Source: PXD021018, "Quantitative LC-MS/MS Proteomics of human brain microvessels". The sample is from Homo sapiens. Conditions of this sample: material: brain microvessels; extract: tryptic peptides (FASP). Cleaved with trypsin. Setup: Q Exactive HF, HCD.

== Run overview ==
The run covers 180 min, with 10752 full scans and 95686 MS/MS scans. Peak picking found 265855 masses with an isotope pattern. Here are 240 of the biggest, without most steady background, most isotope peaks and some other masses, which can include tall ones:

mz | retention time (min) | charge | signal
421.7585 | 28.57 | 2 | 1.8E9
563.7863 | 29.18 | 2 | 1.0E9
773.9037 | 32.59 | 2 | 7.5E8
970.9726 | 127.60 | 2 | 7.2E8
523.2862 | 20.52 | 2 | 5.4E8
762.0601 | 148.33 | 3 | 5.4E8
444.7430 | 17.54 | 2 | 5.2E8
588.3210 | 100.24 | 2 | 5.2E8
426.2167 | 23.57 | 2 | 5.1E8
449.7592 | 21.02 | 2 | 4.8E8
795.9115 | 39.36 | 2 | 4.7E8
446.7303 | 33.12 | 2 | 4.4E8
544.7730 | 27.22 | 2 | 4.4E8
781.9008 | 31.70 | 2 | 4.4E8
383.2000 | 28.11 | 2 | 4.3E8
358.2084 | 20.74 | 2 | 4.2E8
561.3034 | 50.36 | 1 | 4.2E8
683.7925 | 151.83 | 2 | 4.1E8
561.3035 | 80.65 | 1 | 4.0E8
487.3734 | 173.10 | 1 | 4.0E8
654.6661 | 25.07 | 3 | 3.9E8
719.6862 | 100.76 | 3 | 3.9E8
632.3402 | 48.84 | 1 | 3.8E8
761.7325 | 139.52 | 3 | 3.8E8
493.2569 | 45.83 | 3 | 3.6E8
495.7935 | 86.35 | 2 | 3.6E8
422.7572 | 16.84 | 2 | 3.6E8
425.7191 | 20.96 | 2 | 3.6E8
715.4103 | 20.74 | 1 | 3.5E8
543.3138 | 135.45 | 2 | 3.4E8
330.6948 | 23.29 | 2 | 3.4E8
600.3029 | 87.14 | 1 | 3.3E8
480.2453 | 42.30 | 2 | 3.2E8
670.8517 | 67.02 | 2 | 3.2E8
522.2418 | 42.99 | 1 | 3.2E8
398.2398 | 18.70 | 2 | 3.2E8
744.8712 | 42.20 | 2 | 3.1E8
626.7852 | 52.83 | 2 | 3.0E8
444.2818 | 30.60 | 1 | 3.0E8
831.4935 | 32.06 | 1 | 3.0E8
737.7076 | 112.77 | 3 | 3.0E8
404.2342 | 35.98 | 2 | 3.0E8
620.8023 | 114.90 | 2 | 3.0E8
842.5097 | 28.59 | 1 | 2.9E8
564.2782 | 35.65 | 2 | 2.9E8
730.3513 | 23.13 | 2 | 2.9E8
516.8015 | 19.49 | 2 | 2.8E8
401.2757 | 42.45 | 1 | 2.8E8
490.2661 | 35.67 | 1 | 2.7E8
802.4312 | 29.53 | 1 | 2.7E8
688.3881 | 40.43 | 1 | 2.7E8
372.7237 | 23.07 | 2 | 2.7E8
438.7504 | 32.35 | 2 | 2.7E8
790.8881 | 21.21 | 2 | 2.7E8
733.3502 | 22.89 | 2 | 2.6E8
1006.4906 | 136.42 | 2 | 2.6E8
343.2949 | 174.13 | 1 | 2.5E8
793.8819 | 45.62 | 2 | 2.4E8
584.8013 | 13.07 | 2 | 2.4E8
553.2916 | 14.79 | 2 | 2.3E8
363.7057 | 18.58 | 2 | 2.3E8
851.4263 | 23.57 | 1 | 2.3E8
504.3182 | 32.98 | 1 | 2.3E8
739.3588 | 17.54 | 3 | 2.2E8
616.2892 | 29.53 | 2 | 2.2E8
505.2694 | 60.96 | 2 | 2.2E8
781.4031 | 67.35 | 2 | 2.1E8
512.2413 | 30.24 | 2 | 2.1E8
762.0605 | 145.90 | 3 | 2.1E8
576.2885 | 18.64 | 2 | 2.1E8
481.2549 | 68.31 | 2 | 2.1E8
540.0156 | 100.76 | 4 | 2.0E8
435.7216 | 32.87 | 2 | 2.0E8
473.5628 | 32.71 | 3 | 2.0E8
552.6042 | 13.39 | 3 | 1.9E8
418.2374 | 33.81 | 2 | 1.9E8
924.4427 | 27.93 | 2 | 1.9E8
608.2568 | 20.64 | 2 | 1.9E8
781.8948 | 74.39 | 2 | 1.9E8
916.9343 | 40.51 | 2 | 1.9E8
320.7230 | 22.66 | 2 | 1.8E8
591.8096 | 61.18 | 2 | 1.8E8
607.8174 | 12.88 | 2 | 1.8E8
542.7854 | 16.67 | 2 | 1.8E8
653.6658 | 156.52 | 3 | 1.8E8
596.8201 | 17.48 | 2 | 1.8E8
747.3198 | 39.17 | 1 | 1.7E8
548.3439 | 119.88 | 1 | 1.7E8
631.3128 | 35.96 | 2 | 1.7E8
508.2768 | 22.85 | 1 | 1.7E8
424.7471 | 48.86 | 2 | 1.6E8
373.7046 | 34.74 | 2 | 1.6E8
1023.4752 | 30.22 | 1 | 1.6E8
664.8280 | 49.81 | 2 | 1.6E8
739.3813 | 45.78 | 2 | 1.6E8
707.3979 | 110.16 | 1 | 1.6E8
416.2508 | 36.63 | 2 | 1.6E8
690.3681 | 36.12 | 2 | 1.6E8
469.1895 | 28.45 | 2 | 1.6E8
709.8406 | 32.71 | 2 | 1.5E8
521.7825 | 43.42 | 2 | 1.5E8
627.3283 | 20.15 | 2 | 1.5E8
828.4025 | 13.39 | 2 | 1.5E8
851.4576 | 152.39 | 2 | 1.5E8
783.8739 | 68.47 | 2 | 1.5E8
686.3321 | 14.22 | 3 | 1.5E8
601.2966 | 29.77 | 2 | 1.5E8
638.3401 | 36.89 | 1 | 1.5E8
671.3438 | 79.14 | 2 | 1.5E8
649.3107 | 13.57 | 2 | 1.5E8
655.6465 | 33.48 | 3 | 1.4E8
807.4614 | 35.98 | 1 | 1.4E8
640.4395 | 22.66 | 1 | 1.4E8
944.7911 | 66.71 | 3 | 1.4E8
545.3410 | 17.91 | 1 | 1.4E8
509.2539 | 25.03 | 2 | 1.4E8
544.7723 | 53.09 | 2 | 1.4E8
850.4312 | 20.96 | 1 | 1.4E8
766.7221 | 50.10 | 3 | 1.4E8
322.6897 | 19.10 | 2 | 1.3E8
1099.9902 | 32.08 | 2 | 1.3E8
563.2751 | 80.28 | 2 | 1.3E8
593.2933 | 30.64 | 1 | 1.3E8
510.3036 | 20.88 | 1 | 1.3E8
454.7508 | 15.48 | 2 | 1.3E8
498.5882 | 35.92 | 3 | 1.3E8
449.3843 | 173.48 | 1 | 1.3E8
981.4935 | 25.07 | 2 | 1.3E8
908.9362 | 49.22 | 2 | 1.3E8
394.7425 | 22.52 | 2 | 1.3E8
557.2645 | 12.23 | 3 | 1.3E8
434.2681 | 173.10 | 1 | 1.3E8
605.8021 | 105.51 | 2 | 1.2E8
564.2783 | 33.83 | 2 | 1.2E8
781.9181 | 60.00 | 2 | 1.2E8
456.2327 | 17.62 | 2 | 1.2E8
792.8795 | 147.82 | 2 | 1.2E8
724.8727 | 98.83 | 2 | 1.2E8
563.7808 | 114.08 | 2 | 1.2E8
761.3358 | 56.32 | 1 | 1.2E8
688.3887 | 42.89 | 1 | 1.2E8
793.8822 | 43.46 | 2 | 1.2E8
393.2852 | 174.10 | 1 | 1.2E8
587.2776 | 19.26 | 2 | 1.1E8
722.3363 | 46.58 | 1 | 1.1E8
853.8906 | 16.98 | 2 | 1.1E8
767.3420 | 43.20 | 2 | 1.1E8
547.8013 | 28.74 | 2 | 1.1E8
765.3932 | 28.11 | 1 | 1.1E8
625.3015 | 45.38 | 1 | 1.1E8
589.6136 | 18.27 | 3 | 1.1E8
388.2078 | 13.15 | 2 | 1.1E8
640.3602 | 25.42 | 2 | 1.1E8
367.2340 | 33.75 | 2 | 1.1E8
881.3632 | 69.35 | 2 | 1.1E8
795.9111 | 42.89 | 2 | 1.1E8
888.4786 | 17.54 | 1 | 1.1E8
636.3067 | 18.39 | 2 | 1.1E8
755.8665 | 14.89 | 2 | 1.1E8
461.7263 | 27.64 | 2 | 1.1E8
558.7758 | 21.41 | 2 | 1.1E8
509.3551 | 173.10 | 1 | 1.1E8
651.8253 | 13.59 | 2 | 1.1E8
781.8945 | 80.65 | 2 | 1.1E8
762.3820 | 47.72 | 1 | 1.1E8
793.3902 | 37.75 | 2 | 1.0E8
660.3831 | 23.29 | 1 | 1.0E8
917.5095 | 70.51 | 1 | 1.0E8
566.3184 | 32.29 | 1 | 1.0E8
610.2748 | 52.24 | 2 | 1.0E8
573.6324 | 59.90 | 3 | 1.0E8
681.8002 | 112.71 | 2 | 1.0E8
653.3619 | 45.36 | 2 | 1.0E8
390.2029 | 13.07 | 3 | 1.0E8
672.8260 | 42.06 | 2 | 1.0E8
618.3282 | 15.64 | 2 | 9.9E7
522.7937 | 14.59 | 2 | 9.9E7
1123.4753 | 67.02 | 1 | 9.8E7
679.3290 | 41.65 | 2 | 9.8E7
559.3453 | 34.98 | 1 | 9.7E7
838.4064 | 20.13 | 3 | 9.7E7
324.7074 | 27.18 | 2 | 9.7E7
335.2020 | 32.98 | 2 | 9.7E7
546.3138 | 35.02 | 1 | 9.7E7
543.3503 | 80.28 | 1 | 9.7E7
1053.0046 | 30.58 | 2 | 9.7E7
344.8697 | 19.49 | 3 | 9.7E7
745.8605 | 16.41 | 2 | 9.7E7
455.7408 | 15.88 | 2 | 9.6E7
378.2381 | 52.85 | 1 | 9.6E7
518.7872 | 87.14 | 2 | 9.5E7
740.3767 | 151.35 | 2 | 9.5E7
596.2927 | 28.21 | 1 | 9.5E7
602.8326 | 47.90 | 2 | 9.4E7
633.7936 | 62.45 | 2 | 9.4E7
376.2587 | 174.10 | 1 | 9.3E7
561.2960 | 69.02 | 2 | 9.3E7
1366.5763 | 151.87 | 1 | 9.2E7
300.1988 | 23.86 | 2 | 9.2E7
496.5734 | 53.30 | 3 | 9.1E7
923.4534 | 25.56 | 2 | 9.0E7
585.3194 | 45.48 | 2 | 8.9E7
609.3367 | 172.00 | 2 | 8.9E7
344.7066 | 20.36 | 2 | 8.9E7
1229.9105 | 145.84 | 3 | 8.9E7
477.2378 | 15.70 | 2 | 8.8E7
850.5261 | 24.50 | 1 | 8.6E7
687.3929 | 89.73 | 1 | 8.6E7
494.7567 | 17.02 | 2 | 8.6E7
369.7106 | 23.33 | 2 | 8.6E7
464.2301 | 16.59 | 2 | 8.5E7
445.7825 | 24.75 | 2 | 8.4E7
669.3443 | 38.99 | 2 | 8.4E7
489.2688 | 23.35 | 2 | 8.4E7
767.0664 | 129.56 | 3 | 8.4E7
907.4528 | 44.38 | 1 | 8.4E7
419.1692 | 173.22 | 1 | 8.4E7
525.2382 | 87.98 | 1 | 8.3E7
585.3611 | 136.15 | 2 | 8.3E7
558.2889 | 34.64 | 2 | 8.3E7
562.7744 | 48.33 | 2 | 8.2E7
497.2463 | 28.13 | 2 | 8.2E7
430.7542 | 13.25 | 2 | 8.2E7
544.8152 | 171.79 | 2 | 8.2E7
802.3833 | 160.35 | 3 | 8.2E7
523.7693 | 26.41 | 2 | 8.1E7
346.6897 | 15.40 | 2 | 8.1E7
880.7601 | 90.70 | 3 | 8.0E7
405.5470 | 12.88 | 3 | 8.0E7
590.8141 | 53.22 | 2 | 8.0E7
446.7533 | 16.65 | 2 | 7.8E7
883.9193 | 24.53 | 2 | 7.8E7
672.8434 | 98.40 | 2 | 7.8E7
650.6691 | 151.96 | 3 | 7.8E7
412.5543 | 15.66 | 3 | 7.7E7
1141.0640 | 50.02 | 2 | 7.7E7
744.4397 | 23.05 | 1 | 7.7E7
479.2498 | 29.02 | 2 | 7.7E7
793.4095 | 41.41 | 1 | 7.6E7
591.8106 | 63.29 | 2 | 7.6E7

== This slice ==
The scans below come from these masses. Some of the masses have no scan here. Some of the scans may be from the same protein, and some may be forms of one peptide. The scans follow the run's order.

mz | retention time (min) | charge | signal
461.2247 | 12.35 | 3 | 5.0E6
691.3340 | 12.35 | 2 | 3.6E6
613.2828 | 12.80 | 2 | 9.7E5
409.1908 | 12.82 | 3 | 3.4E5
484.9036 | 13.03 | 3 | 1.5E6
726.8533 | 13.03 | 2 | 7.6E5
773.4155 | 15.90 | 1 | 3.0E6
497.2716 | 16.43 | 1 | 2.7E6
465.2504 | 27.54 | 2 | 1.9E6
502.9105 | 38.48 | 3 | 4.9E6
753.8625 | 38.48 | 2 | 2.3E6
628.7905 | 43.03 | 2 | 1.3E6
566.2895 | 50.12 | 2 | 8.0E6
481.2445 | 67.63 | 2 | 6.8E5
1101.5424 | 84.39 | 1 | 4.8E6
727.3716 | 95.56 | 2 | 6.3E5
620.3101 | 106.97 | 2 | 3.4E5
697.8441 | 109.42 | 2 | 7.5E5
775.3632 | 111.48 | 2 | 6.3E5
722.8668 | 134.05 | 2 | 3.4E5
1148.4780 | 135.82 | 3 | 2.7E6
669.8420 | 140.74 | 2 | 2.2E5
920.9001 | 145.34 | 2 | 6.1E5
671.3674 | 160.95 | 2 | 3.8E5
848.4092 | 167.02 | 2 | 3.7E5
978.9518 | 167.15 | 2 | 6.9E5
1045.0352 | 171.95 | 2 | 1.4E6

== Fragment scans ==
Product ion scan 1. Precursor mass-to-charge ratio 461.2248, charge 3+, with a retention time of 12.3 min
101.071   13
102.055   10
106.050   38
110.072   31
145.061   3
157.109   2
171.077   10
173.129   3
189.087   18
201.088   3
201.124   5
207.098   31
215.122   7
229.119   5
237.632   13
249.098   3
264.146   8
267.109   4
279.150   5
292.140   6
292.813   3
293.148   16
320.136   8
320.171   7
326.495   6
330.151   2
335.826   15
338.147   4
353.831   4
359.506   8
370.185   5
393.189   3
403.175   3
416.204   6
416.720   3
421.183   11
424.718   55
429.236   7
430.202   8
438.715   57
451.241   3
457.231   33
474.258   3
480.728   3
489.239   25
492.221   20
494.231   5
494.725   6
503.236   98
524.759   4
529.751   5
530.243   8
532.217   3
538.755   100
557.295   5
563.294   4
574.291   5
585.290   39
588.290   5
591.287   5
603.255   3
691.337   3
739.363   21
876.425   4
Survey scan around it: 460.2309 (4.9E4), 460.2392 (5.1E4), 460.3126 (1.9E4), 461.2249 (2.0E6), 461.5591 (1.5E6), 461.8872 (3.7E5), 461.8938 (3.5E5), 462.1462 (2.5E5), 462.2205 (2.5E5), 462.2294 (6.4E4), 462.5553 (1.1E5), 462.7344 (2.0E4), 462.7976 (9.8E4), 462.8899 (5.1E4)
Ions assigned: 101.071 [immonium Q], 102.055 [immonium E], 106.050 [y1], 110.072 [immonium H], 173.129 [internal-VT-28], 189.087 [y2-18], 201.088 [internal-EA], 201.124 [internal-VT], 207.098 [y2], 229.119 [b3^2+], 249.098 [internal-HE-18], 267.109 [internal-HE], 292.140 [internal-PGH], 293.148 [b4^2+], 320.136 [internal-HEA-18], 320.171 [b2], 338.147 [internal-HEA], 370.185 [b6^2+], 421.183 [internal-PGHE], 429.236 [a3], 430.202 [b7-17^2+], 438.715 [b7^2+], 457.231 [b3], 492.221 [internal-PGHEA], 494.231 [b8-18^2+], 494.725 [b8-17^2+], 503.236 [b8^2+], 529.751 [b9-18^2+], 530.243 [b9-17^2+], 538.755 [b9^2+], 557.295 [a4], 585.290 [b4], 588.290 [b10^2+], 591.287 [internal-PGHEAV], 691.337 [prec^2+], 739.363 [b6], 876.425 [b7]
Proposed peptide: RYHQPGHEAVTS
Est. probability: 0.99
From: CD151 antigen (CD151, P48509)

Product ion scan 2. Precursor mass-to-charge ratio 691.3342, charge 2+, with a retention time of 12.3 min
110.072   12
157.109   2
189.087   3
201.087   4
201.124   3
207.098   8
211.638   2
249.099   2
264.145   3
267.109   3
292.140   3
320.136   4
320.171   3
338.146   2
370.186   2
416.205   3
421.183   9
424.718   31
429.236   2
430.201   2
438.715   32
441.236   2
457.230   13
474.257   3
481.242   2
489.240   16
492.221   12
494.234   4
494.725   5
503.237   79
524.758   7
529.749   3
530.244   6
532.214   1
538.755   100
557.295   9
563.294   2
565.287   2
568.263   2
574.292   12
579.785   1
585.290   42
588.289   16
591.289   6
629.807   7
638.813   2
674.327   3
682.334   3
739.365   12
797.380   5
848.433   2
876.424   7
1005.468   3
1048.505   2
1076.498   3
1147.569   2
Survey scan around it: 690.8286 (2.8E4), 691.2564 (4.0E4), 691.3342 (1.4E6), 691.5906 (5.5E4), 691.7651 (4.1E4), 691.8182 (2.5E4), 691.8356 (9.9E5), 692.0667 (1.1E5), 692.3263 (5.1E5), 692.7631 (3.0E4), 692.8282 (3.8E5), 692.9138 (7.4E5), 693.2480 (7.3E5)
The same neutral mass as scan 1, at another charge and at about the same time. The peaks in common include scan 1's b6, b6^2+, b7, b7^2+, b8^2+, b9^2+, b10^2+ and y2.
Ions assigned: 110.072 [immonium H], 189.087 [y2-18], 201.087 [internal-EA], 201.124 [internal-VT], 207.098 [y2], 249.099 [internal-HE-18], 267.109 [internal-HE], 292.140 [internal-PGH], 320.136 [internal-HEA-18], 320.171 [b2], 338.146 [internal-HEA], 370.186 [b6^2+], 421.183 [internal-PGHE], 429.236 [a3], 430.201 [b7-17^2+], 438.715 [b7^2+], 457.230 [b3], 492.221 [internal-PGHEA], 494.234 [b8-18^2+], 494.725 [b8-17^2+], 503.237 [b8^2+], 529.749 [b9-18^2+], 530.244 [b9-17^2+], 538.755 [b9^2+], 557.295 [a4], 568.263 [b4-17], 585.290 [b4], 588.289 [b10^2+], 591.289 [internal-PGHEAV], 629.807 [b11-18^2+], 638.813 [b11^2+], 739.365 [b6], 797.380 [y8], 848.433 [a7], 876.424 [b7], 1005.468 [b8], 1048.505 [a9], 1076.498 [b9]
Proposed peptide: RYHQPGHEAVTS
Est. probability: 0.99
From: CD151 antigen (CD151, P48509)

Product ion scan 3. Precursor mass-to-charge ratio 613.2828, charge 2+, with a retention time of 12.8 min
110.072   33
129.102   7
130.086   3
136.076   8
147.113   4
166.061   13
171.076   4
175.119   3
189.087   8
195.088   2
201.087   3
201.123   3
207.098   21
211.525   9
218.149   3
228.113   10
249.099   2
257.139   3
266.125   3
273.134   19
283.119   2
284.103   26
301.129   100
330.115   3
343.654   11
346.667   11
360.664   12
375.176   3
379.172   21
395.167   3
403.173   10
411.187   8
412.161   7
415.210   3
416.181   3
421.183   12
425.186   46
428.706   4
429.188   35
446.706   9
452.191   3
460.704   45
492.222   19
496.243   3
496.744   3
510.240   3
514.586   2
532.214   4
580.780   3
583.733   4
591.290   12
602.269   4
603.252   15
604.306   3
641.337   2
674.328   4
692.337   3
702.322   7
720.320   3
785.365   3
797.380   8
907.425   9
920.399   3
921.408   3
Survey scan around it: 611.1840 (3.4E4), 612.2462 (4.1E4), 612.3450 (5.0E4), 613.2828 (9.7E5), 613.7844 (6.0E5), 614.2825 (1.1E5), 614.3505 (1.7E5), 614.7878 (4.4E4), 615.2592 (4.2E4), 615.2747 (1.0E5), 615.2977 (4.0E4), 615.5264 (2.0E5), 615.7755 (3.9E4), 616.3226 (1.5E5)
Against scan 1, the neutral mass is about 156.10 Da lighter. Recurring here: that scan's y2. Moved by the same mass, divided by the ion's charge: that scan's b3 to 301.129 (b2 here), b4 to 429.188 (b3 here), b7 to 720.320 (b6 here), b7^2+ to 360.664 (b6^2+ here), b8^2+ to 425.186 (b7^2+ here).
Ions assigned: 110.072 [immonium H], 136.076 [immonium Y], 189.087 [y2-18], 195.088 [internal-GH], 201.087 [internal-EA], 201.123 [internal-VT], 207.098 [y2], 266.125 [internal-HQ], 273.134 [a2], 283.119 [b2-18], 301.129 [b2], 360.664 [b6^2+], 395.167 [internal-GHEA], 412.161 [b3-17], 416.181 [b7-18^2+], 421.183 [internal-PGHE], 425.186 [b7^2+], 429.188 [b3], 452.191 [b8-17^2+], 460.704 [b8^2+], 492.222 [internal-PGHEA], 510.240 [b9^2+], 591.290 [internal-PGHEAV], 720.320 [b6], 797.380 [y8], 907.425 [y9-18], 920.399 [b8], 921.408 [b8 13C]
Proposed peptide: YHQPGHEAVTS
Est. probability: 0.98
From: CD151 antigen (CD151, P48509)

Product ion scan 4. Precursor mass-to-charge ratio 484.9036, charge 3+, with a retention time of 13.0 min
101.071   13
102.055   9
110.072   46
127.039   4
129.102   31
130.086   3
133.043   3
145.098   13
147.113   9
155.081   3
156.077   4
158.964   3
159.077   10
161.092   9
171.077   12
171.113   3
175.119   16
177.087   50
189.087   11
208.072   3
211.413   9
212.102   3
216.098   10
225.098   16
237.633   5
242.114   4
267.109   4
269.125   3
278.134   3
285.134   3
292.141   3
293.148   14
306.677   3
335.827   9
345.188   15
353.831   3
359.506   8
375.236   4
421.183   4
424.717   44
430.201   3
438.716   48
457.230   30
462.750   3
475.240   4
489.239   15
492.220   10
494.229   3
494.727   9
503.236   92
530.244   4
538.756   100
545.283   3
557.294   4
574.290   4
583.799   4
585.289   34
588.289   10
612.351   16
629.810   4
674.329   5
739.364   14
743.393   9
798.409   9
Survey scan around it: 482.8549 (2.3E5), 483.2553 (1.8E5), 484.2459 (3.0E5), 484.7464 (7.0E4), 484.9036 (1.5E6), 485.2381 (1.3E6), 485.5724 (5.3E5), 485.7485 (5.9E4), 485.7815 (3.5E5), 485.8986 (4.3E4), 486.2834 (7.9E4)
Relative to scan 2, this peptide measures about 71.04 Da heavier. Shared peaks include scan 2's b3, b4, b6, b7^2+, b8^2+, b9^2+ and b10^2+. Moved by the same mass: that scan's y2 to 278.134 (y3 here).
Ions assigned: 101.071 [immonium Q], 102.055 [immonium E], 110.072 [immonium H], 155.081 [internal-PG], 159.077 [y2-18], 161.092 [internal-TS-28], 171.077 [internal-TS-18], 171.113 [internal-AV], 177.087 [y2], 189.087 [internal-TS], 267.109 [internal-HE], 278.134 [y3], 292.141 [internal-PGH], 293.148 [b4^2+], 421.183 [internal-PGHE], 430.201 [b7-17^2+], 438.716 [b7^2+], 457.230 [b3], 492.220 [internal-PGHEA], 494.229 [b8-18^2+], 494.727 [b8-17^2+], 503.236 [b8^2+], 530.244 [b9-17^2+], 538.756 [b9^2+], 557.294 [a4], 585.289 [b4], 588.289 [b10^2+], 629.810 [b11-18^2+], 739.364 [b6]
Proposed peptide: RYHQPGHEAVTSA
Est. probability: 0.99
From: CD151 antigen (CD151, P48509)

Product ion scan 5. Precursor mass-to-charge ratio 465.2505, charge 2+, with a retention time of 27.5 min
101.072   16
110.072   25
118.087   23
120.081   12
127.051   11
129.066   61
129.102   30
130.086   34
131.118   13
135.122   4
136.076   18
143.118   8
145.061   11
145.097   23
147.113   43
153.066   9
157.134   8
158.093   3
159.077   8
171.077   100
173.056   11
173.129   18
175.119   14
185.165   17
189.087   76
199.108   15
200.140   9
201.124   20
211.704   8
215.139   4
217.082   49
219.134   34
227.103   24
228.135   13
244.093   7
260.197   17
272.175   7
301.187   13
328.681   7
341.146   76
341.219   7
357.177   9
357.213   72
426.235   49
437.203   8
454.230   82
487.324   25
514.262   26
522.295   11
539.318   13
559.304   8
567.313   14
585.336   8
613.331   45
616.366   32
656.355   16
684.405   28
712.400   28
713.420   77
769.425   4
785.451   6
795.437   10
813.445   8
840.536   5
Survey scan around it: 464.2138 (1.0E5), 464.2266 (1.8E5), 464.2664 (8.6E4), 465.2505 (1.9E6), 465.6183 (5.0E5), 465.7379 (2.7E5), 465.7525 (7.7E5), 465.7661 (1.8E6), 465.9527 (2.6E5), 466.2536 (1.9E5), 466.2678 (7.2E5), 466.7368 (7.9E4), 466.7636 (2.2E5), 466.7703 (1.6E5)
Ions assigned: 129.102 [y1-18], 130.086 [y1-17], 147.113 [y1], 189.087 [a2], 217.082 [b2], 260.197 [y2], 341.146 [internal-PEN], 341.219 [internal-NII], 357.177 [internal-ENI], 357.213 [y6^2+], 454.230 [internal-PENI], 487.324 [y4], 567.313 [internal-PENII], 616.366 [y5], 713.420 [y6]
Proposed peptide: TDPENIIK
Est. probability: 0.99
From: Synaptophysin (SYP, P08247)

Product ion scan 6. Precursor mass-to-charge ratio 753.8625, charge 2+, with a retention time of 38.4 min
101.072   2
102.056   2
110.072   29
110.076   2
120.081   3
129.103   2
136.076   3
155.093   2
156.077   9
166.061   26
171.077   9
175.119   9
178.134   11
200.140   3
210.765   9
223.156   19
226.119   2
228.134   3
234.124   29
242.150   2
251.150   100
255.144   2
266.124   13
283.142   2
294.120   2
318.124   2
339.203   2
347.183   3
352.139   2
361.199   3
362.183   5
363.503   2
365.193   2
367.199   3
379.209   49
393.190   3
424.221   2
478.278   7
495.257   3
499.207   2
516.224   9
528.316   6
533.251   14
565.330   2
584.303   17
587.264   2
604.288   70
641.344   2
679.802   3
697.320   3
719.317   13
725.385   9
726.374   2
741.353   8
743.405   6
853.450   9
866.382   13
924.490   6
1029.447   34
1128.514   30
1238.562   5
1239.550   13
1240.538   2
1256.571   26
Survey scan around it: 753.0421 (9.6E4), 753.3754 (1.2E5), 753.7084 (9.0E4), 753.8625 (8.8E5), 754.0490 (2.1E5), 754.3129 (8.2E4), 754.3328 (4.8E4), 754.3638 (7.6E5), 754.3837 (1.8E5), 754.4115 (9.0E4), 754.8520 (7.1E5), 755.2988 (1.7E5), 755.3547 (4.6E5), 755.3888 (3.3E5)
Ions assigned: 101.072 [immonium Q], 110.072 [immonium H], 120.081 [immonium F], 136.076 [immonium Y], 175.119 [y1], 200.140 [internal-QV-28], 223.156 [a2], 228.134 [internal-QV], 251.150 [b2], 266.124 [internal-HQ], 318.124 [y2-17], 361.199 [b3-18], 362.183 [b3-17], 365.193 [internal-HQV], 379.209 [b3], 478.278 [b4], 516.224 [y4-17], 533.251 [y4], 587.264 [y5-17], 604.288 [y5], 641.344 [b5], 697.320 [y11^2+], 719.317 [y6], 866.382 [y7], 1029.447 [y8], 1128.514 [y9], 1238.562 [y10-18], 1239.550 [y10-17], 1256.571 [y10]
Proposed peptide: LHQVYFDAPTC(+57.02)R
Est. probability: 0.99
From: Synaptophysin (SYP, P08247)

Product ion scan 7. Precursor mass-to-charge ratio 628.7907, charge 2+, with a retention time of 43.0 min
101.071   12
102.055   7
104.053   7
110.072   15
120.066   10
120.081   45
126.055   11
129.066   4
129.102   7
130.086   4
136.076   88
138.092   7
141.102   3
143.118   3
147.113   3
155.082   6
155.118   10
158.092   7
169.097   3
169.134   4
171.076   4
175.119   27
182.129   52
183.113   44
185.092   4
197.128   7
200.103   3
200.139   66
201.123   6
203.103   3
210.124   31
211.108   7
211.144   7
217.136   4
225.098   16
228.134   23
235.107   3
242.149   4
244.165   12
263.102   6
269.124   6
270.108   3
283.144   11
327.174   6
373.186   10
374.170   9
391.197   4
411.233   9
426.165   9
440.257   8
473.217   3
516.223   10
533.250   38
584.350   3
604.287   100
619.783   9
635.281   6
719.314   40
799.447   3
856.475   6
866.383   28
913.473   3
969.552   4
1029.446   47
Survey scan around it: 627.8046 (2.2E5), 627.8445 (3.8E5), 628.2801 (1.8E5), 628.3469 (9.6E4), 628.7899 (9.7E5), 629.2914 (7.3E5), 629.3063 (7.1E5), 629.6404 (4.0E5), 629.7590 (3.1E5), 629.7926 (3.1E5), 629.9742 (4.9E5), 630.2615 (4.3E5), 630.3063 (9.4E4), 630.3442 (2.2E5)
Against scan 6, this peptide measures about 250.14 Da lighter. The peaks in common include scan 6's y1, y4, y5, y6, y7 and y8. Moved by the same mass: that scan's b4 to 228.134 (b2 here), b5 to 391.197 (b3 here).
Ions assigned: 101.071 [a1], 120.081 [immonium F], 136.076 [immonium Y], 141.102 [internal-AP-28], 158.092 [y1-17], 169.097 [internal-AP], 175.119 [y1], 200.139 [a2], 210.124 [b2-18], 211.108 [b2-17], 228.134 [b2], 235.107 [internal-FD-28], 263.102 [internal-FD], 373.186 [b3-18], 374.170 [b3-17], 391.197 [b3], 426.165 [internal-YFD], 516.223 [y4-17], 533.250 [y4], 604.287 [y5], 619.783 [prec-18^2+], 635.281 [b5-18], 719.314 [y6], 866.383 [y7], 1029.446 [y8]
Proposed peptide: QVYFDAPTC(+57.02)R
Est. probability: 0.99
From: Synaptophysin (SYP, P08247)

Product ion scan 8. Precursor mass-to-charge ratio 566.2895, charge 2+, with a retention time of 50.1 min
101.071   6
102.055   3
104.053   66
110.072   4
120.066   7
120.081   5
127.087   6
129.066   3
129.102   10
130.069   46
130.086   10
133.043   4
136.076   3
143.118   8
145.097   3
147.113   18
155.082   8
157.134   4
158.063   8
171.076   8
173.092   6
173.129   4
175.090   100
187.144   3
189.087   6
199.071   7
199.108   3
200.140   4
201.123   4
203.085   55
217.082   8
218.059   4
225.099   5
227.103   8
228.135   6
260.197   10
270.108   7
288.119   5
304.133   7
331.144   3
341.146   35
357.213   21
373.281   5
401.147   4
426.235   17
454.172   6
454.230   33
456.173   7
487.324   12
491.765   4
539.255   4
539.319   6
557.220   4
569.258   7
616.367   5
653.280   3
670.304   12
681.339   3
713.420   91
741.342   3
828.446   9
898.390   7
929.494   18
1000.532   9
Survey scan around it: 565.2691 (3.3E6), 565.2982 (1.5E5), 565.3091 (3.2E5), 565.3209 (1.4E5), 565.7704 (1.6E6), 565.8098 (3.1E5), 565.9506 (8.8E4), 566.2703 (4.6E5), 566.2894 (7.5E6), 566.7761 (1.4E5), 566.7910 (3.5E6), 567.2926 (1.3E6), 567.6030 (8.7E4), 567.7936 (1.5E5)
Compared with scan 5, the neutral mass is about 202.08 Da heavier. The peaks in common include scan 5's y1, y2, y4, y5, y6 and y6^2+.
Ions assigned: 102.055 [immonium E], 104.053 [immonium M], 129.102 [y1-18], 130.086 [y1-17], 145.097 [internal-AT-28], 147.113 [y1], 155.082 [internal-AT-18], 173.092 [internal-AT], 175.090 [a2], 189.087 [internal-TD-28], 199.071 [internal-TD-18], 199.108 [internal-PE-28], 200.140 [internal-NI-28], 203.085 [b2], 217.082 [internal-TD], 227.103 [internal-PE], 228.135 [internal-NI], 260.197 [y2], 270.108 [internal-ATD-18], 288.119 [internal-ATD], 304.133 [b3], 341.146 [internal-PEN], 357.213 [y6^2+], 373.281 [y3], 401.147 [b4-18], 454.230 [internal-PENI], 456.173 [internal-DPEN], 487.324 [y4], 491.765 [y9-18^2+], 616.367 [y5], 713.420 [y6], 828.446 [y7], 929.494 [y8], 1000.532 [y9]
Proposed peptide: MATDPENIIK
Est. probability: 0.99
From: Synaptophysin (SYP, P08247)

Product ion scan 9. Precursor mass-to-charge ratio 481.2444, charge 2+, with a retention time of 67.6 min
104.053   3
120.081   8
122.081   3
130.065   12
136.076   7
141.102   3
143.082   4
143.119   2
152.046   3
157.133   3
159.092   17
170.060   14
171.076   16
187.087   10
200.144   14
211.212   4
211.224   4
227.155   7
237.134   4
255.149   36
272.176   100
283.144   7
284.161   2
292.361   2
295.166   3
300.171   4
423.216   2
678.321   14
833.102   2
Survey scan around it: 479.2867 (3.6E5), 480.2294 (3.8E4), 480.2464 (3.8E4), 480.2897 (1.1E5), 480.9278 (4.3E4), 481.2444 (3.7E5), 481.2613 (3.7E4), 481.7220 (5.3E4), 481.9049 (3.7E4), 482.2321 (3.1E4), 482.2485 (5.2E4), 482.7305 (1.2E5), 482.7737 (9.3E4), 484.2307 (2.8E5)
Ions assigned: -
Proposed peptide: no confident match

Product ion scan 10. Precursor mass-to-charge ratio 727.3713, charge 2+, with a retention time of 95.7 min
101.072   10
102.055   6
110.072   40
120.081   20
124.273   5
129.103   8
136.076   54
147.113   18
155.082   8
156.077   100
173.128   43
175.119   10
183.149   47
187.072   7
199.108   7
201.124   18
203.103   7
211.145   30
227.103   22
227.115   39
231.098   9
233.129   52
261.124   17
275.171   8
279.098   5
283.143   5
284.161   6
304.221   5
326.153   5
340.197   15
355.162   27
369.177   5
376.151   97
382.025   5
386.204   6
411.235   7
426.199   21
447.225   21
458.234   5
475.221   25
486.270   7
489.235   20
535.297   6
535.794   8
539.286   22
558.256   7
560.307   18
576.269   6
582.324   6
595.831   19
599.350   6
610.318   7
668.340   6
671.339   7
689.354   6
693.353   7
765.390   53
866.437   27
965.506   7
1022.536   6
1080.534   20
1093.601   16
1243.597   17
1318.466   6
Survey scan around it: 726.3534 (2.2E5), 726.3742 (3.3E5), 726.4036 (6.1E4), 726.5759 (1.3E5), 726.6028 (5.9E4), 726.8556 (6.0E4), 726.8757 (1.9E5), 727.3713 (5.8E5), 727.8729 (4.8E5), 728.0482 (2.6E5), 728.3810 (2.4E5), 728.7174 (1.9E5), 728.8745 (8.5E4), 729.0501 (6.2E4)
Ions assigned: 101.072 [immonium Q], 102.055 [immonium E], 110.072 [immonium H], 136.076 [immonium Y], 156.077 [y1], 173.128 [internal-VT-28], 183.149 [a2], 199.108 [internal-TP], 201.124 [internal-VT], 211.145 [b2], 227.103 [internal-PE], 227.115 [y2], 233.129 [internal-PY-28], 261.124 [internal-PY], 279.098 [internal-YD], 340.197 [y3], 355.162 [internal-PEQ], 376.151 [internal-PYD], 411.235 [y4], 426.199 [internal-PEQA], 475.221 [internal-PYDV], 489.235 [b4], 539.286 [internal-PEQAL], 576.269 [internal-PYDVT], 610.318 [internal-PEQALA], 668.340 [y6], 671.339 [b6-18], 689.354 [b6], 765.390 [y7], 866.437 [y8], 965.506 [y9], 1080.534 [y10], 1243.597 [y11]
Proposed peptide: LPYDVTPEQALAH
Est. probability: 0.99
From: Ras GTPase-activating-like protein IQGAP1 (IQGAP1, P46940)

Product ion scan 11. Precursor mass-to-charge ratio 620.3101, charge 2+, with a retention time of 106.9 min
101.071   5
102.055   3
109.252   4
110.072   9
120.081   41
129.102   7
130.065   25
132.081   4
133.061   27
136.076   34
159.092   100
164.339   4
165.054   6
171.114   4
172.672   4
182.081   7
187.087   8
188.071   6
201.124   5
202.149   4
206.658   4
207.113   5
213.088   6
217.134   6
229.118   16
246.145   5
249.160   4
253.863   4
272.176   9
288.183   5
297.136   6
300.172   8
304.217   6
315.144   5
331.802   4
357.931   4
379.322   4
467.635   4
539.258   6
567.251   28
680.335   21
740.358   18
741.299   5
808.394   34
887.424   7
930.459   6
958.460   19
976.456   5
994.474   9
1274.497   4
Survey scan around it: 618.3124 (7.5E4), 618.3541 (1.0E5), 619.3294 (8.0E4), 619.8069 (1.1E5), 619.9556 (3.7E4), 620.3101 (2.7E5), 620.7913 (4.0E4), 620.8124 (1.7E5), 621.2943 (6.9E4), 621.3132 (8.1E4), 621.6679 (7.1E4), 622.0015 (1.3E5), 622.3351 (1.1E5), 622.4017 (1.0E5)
Ions assigned: 101.071 [immonium Q], 110.072 [immonium H], 133.061 [y1], 159.092 [immonium W], 229.118 [y2-17], 246.145 [y2], 272.176 [internal-WL-28], 300.172 [internal-WL], 315.144 [internal-QW], 539.258 [a5], 567.251 [b5], 680.335 [b6], 808.394 [b7], 976.456 [b8-18], 994.474 [b8]
Proposed peptide: HTDNVIQWLN
Est. probability: 0.99
From: Ras GTPase-activating-like protein IQGAP1 (IQGAP1, P46940)

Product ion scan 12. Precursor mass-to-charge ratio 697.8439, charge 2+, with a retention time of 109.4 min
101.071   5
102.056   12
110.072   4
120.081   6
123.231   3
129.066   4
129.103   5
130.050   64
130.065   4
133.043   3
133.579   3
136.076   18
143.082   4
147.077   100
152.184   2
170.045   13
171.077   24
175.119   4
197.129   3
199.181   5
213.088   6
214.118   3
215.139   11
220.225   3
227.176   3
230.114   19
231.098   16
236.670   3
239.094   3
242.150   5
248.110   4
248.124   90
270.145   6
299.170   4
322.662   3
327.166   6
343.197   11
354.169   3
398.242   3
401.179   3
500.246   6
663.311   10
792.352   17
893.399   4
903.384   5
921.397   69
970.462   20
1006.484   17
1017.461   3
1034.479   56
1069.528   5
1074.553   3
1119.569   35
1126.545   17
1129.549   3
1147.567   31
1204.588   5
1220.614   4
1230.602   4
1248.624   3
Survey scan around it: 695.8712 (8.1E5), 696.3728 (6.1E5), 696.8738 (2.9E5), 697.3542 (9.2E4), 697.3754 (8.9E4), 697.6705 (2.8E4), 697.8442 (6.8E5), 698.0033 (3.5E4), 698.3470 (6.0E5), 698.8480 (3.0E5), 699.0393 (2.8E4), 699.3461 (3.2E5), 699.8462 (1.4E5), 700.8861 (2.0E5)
Ions assigned: 101.071 [immonium Q], 102.056 [a1], 129.066 [y1-18], 130.050 [y1-17], 136.076 [immonium Y], 147.077 [y1], 197.129 [internal-LT-18], 199.181 [internal-LL-28], 215.139 [internal-LT], 227.176 [internal-LL], 230.114 [y2-18], 231.098 [y2-17], 248.124 [y2], 343.197 [y3-18], 401.179 [b3], 500.246 [b4], 663.311 [b5], 792.352 [b6], 893.399 [a7], 903.384 [b7-18], 921.397 [b7], 1006.484 [a8], 1017.461 [b8-17], 1034.479 [b8], 1119.569 [a9], 1129.549 [b9-18], 1147.567 [b9], 1230.602 [b10-18]
Proposed peptide: ERDVYEELLTQ
Est. probability: 0.98
From: Ras GTPase-activating-like protein IQGAP1 (IQGAP1, P46940)

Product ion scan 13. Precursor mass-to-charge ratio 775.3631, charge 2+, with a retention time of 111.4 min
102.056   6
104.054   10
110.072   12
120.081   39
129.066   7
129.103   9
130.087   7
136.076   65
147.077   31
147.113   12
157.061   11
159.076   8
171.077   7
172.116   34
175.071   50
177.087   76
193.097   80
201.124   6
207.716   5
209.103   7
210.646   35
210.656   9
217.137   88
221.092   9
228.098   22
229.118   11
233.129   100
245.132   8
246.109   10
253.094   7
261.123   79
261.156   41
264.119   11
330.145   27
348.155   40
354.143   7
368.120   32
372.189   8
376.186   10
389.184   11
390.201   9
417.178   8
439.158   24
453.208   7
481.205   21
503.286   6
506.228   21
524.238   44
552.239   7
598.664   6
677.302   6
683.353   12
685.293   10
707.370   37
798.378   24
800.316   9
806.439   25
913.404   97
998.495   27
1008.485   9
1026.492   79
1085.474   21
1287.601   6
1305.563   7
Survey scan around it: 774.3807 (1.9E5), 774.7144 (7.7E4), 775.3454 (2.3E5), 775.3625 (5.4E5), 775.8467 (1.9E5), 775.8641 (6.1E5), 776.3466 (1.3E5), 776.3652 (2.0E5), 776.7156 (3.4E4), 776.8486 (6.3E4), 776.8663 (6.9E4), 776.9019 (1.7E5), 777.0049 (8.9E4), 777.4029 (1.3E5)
Ions assigned: 110.072 [immonium H], 120.081 [immonium F], 136.076 [immonium Y], 159.076 [y2-18], 177.087 [y2], 201.124 [a2], 229.118 [b2], 246.109 [y3-18], 264.119 [y3], 330.145 [internal-PYS-18], 348.155 [internal-PYS], 368.120 [internal-HDD], 376.186 [b3], 439.158 [internal-AHDD], 481.205 [internal-HDDI], 506.228 [y5-18], 524.238 [y5], 683.353 [b6], 798.378 [b7], 913.404 [b8], 998.495 [a9], 1008.485 [b9-18], 1026.492 [b9]
Proposed peptide: IDFVAHDDIPYSSA
Est. probability: 0.99
From: Choline-phosphate cytidylyltransferase A (PCYT1A, P49585) (or a close relative)

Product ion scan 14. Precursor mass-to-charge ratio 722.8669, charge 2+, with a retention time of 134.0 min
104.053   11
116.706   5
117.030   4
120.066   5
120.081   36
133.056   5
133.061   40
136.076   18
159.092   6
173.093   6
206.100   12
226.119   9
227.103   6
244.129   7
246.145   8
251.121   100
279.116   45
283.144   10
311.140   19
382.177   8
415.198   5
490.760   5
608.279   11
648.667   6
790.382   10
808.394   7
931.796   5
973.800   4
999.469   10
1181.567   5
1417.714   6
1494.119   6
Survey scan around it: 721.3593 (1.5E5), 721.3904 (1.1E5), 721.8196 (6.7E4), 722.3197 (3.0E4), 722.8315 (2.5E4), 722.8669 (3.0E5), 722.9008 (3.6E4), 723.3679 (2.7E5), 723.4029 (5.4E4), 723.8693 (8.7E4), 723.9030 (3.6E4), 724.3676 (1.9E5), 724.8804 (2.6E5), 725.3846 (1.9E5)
Ions assigned: 104.053 [immonium M], 120.081 [immonium F], 133.061 [y1], 246.145 [y2], 251.121 [a2], 279.116 [b2], 999.469 [b9], 1181.567 [b11-18]
Proposed peptide: MFLGDNAHLSIIN
Est. probability: 0.65
From: Ras GTPase-activating-like protein IQGAP1 (IQGAP1, P46940), if the peptide is right

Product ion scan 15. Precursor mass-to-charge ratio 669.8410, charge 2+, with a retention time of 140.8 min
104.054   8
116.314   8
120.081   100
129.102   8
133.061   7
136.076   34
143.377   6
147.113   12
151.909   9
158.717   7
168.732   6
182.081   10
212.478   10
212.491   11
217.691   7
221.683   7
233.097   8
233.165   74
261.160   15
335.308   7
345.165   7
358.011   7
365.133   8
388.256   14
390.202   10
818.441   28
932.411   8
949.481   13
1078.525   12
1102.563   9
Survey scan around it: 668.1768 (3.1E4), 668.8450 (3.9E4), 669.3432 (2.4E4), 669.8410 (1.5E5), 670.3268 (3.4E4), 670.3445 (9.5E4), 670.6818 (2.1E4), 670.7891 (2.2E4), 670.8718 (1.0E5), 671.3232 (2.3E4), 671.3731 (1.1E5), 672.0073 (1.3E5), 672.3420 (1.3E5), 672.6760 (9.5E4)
Ions assigned: 104.054 [immonium M], 120.081 [immonium F], 129.102 [y1-18], 147.113 [y1], 233.165 [a2], 261.160 [b2], 388.256 [y4], 390.202 [b3], 818.441 [y8], 949.481 [y9], 1078.525 [y10]
Proposed peptide: FLEMFGPEGALK
Est. probability: 0.90
From: Choline-phosphate cytidylyltransferase A (PCYT1A, P49585)

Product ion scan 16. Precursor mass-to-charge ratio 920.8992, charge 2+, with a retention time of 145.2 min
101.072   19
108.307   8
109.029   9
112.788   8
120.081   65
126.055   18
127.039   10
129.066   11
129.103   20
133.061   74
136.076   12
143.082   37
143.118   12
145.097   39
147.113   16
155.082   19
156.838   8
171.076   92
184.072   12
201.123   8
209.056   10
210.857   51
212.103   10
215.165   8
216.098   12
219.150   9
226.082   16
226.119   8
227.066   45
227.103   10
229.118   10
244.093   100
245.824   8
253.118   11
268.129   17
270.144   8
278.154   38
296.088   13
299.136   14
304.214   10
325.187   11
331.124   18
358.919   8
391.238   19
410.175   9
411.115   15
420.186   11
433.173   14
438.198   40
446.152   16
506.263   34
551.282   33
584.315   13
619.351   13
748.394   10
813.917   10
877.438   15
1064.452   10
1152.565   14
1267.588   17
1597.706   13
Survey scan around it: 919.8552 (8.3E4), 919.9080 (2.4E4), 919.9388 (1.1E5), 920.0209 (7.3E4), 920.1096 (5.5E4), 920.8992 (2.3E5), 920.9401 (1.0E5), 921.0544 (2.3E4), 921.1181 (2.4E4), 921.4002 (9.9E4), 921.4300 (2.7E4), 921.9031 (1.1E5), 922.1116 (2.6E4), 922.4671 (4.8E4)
Ions assigned: 101.072 [immonium Q], 120.081 [immonium F], 129.103 [y1-18], 147.113 [y1], 216.098 [a2], 226.082 [b2-18], 227.066 [b2-17], 244.093 [b2], 278.154 [y2], 331.124 [b3], 391.238 [y3], 446.152 [b4], 506.263 [y4], 619.351 [y5], 748.394 [y6], 877.438 [y7], 1152.565 [y9], 1267.588 [y10], 1597.706 [y13]
Proposed peptide: DQSDQDFQEELDLMK
Est. probability: 0.99
From: Ras GTPase-activating-like protein IQGAP1 (IQGAP1, P46940)

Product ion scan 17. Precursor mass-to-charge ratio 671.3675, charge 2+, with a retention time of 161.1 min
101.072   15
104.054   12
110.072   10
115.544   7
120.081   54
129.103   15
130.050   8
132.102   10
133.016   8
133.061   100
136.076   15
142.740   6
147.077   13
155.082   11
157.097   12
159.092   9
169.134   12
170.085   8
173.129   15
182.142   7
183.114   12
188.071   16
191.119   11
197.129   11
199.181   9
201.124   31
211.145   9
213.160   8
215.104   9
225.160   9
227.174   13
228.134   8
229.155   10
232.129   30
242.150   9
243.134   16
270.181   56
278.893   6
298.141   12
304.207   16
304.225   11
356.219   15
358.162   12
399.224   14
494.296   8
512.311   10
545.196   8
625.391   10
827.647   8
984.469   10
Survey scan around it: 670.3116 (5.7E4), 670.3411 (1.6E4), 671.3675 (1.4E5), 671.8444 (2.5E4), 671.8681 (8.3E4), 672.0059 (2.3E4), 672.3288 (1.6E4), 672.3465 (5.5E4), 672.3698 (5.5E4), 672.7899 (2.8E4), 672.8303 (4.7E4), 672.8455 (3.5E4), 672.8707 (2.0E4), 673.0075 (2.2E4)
Ions assigned: 101.072 [immonium Q], 129.103 [a2], 133.061 [y1], 157.097 [b2], 215.104 [y2-17], 232.129 [y2], 270.181 [b3], 356.219 [internal-LLE], 358.162 [internal-IED], 494.296 [b5-18], 512.311 [b5], 625.391 [b6]
Proposed peptide: GVLLEIEDLQVN
Est. probability: 0.99
From: Ras GTPase-activating-like protein IQGAP1 (IQGAP1, P46940)

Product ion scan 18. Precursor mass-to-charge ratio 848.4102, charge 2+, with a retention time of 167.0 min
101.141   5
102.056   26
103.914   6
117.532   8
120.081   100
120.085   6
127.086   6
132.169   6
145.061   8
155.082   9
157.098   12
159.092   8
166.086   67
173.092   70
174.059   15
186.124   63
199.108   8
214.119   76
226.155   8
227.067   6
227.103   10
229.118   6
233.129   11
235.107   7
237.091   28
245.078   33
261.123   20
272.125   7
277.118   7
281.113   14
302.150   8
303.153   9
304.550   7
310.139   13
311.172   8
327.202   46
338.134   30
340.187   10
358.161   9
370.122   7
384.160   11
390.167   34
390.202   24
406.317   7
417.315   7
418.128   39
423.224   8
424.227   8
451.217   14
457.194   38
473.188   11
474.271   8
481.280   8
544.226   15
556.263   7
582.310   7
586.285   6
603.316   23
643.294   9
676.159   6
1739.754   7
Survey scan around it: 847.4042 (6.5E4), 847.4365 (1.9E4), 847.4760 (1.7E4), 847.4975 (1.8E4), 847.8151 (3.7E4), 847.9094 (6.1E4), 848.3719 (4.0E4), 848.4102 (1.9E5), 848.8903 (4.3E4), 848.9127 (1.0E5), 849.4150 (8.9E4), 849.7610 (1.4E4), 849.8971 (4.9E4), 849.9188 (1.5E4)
Ions assigned: 102.056 [immonium E], 120.081 [immonium F], 166.086 [y1], 186.124 [a2], 214.119 [b2], 272.125 [internal-VGD], 281.113 [y2], 327.202 [b3], 338.134 [y3], 358.161 [internal-EEV], 390.202 [internal-IFE], 457.194 [internal-PTEE], 474.271 [b4], 556.263 [internal-PTEEV], 586.285 [b5-17], 603.316 [b5]
Proposed peptide: NVIFEISPTEEVGDF
Est. probability: 0.99
From: Ras GTPase-activating-like protein IQGAP1 (IQGAP1, P46940)

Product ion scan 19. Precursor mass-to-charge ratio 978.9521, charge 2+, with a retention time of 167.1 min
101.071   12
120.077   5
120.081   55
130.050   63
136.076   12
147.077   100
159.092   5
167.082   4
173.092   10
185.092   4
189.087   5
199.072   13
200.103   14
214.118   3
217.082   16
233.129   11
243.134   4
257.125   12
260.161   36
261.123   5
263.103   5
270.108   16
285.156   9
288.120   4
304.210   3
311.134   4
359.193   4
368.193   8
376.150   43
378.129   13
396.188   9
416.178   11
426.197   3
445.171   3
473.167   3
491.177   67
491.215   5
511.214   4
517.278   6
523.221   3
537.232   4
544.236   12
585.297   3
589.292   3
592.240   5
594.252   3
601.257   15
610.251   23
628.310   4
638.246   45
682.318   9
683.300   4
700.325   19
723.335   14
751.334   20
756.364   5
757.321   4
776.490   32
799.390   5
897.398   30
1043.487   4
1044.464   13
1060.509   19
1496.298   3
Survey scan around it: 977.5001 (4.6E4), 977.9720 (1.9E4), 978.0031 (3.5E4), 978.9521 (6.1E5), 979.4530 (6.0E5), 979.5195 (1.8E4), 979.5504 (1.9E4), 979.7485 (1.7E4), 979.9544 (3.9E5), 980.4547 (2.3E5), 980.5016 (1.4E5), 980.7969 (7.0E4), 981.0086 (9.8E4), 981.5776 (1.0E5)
Ions assigned: 101.071 [immonium Q], 120.081 [immonium F], 130.050 [y1-17], 136.076 [immonium Y], 147.077 [y1], 173.092 [internal-TA], 189.087 [a2], 199.072 [b2-18], 200.103 [internal-AQ], 214.118 [internal-VN], 217.082 [b2], 233.129 [internal-PY-28], 243.134 [y2-17], 257.125 [internal-QQ], 260.161 [y2], 261.123 [internal-PY], 263.103 [internal-DF], 270.108 [b3-18], 285.156 [internal-QGV], 288.120 [b3], 376.150 [internal-PYD], 378.129 [internal-DDF], 416.178 [b4], 491.177 [internal-PYDD], 491.215 [internal-DDFI], 523.221 [internal-FPYD], 544.236 [b5], 601.257 [b6], 638.246 [internal-PYDDF], 682.318 [b7-18], 683.300 [b7-17], 700.325 [b7], 751.334 [internal-PYDDFI], 799.390 [b8], 897.398 [y7], 1043.487 [b10-17], 1044.464 [y8], 1060.509 [b10]
Proposed peptide: DTAQQGVVNFPYDDFIQ
Est. probability: 0.99
From: Sorcin (SRI, P30626)

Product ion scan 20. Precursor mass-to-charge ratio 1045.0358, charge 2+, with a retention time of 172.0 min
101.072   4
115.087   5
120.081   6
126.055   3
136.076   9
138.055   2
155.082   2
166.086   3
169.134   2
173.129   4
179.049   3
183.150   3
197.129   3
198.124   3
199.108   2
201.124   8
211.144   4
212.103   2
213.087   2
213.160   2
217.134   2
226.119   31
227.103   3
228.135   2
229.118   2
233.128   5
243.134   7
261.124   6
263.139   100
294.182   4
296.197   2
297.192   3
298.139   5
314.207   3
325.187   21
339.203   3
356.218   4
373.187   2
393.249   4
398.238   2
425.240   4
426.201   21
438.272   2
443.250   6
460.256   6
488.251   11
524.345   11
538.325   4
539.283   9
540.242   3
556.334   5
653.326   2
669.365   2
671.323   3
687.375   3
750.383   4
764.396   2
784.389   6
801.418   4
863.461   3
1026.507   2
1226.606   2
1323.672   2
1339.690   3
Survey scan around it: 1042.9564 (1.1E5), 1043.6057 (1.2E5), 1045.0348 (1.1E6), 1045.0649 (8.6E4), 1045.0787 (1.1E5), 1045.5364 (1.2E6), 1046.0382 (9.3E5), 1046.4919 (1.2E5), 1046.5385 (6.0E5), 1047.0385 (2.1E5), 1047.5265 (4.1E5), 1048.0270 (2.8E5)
Ions assigned: 101.072 [immonium Q], 120.081 [immonium F], 136.076 [immonium Y], 166.086 [y1], 173.129 [a2], 183.150 [internal-LP-28], 198.124 [internal-PQ-28], 199.108 [internal-PE-28], 201.124 [b2], 211.144 [internal-LP], 212.103 [internal-NP], 213.160 [internal-VL], 226.119 [internal-PQ], 227.103 [internal-PE], 228.135 [internal-QV], 233.128 [internal-YP-28], 243.134 [internal-LE], 261.124 [internal-YP], 263.139 [y2], 296.197 [b3-18], 298.139 [internal-PEA], 314.207 [b3], 325.187 [internal-PQV], 339.203 [internal-QLP], 356.218 [internal-LEL], 425.240 [b4-18], 426.201 [y3], 438.272 [internal-LPQV], 443.250 [b4], 488.251 [internal-PQVY], 538.325 [b5-18], 539.283 [internal-PEAQL], 556.334 [b5], 653.326 [y5], 669.365 [b6-18], 687.375 [b6], 750.383 [y6], 784.389 [b7-17], 801.418 [b7], 863.461 [y7], 1226.606 [b11], 1339.690 [b12]
Proposed peptide: TVLELMNPEAQLPQVYPF
Est. probability: 0.99
From: Ras GTPase-activating-like protein IQGAP1 (IQGAP1, P46940)

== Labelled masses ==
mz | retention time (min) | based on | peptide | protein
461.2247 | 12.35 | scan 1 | RYHQPGHEAVTS | CD151
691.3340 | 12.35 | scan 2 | RYHQPGHEAVTS | CD151
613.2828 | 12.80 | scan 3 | YHQPGHEAVTS | CD151
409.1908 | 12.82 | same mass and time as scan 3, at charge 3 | YHQPGHEAVTS | CD151
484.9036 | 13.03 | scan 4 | RYHQPGHEAVTSA | CD151
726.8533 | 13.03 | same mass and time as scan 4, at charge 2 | RYHQPGHEAVTSA | CD151
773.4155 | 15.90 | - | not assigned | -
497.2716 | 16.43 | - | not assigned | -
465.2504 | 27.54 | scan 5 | TDPENIIK | SYP
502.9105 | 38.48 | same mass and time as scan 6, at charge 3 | LHQVYFDAPTC(+57.02)R | SYP
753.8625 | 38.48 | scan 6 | LHQVYFDAPTC(+57.02)R | SYP
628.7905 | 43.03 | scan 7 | QVYFDAPTC(+57.02)R | SYP
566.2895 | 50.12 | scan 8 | MATDPENIIK | SYP
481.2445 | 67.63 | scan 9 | not assigned | -
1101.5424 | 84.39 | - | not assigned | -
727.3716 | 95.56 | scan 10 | LPYDVTPEQALAH | IQGAP1
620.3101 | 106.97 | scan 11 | HTDNVIQWLN | IQGAP1
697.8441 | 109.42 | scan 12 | ERDVYEELLTQ | IQGAP1
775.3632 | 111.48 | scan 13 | IDFVAHDDIPYSSA | PCYT1A (or a close relative)
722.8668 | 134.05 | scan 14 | MFLGDNAHLSIIN (uncertain) | IQGAP1, if the peptide is right
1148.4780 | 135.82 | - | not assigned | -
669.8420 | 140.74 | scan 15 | FLEMFGPEGALK | PCYT1A
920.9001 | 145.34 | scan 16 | DQSDQDFQEELDLMK | IQGAP1
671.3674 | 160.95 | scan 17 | GVLLEIEDLQVN | IQGAP1
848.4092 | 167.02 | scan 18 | NVIFEISPTEEVGDF | IQGAP1
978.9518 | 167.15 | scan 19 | DTAQQGVVNFPYDDFIQ | SRI
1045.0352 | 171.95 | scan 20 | TVLELMNPEAQLPQVYPF | IQGAP1

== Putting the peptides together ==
- Scans 1, 2, 3 and 4: 3 peptides of CD151 antigen (CD151, P48509). These scans cover residues 133-145 of its 253 residues.
- Scans 5, 6, 7 and 8: 4 peptides of Synaptophysin (SYP, P08247). These scans cover residues 77-88 and 169-178 of its 313 residues.
- Scans 10, 11, 12, 16, 17, 18 and 20: 7 peptides of Ras GTPase-activating-like protein IQGAP1 (IQGAP1, P46940). These scans cover residues 112-121, 283-293, 407-424, 877-891, 1112-1124, 1572-1583 and 1587-1601 of its 1657 residues. Scan 14 may belong here too.
- Scans 13 and 15: 2 peptides of Choline-phosphate cytidylyltransferase A (PCYT1A, P49585). These scans cover residues 163-176 and 289-300 of its 367 residues. 1 of the peptides could also come from a close relative.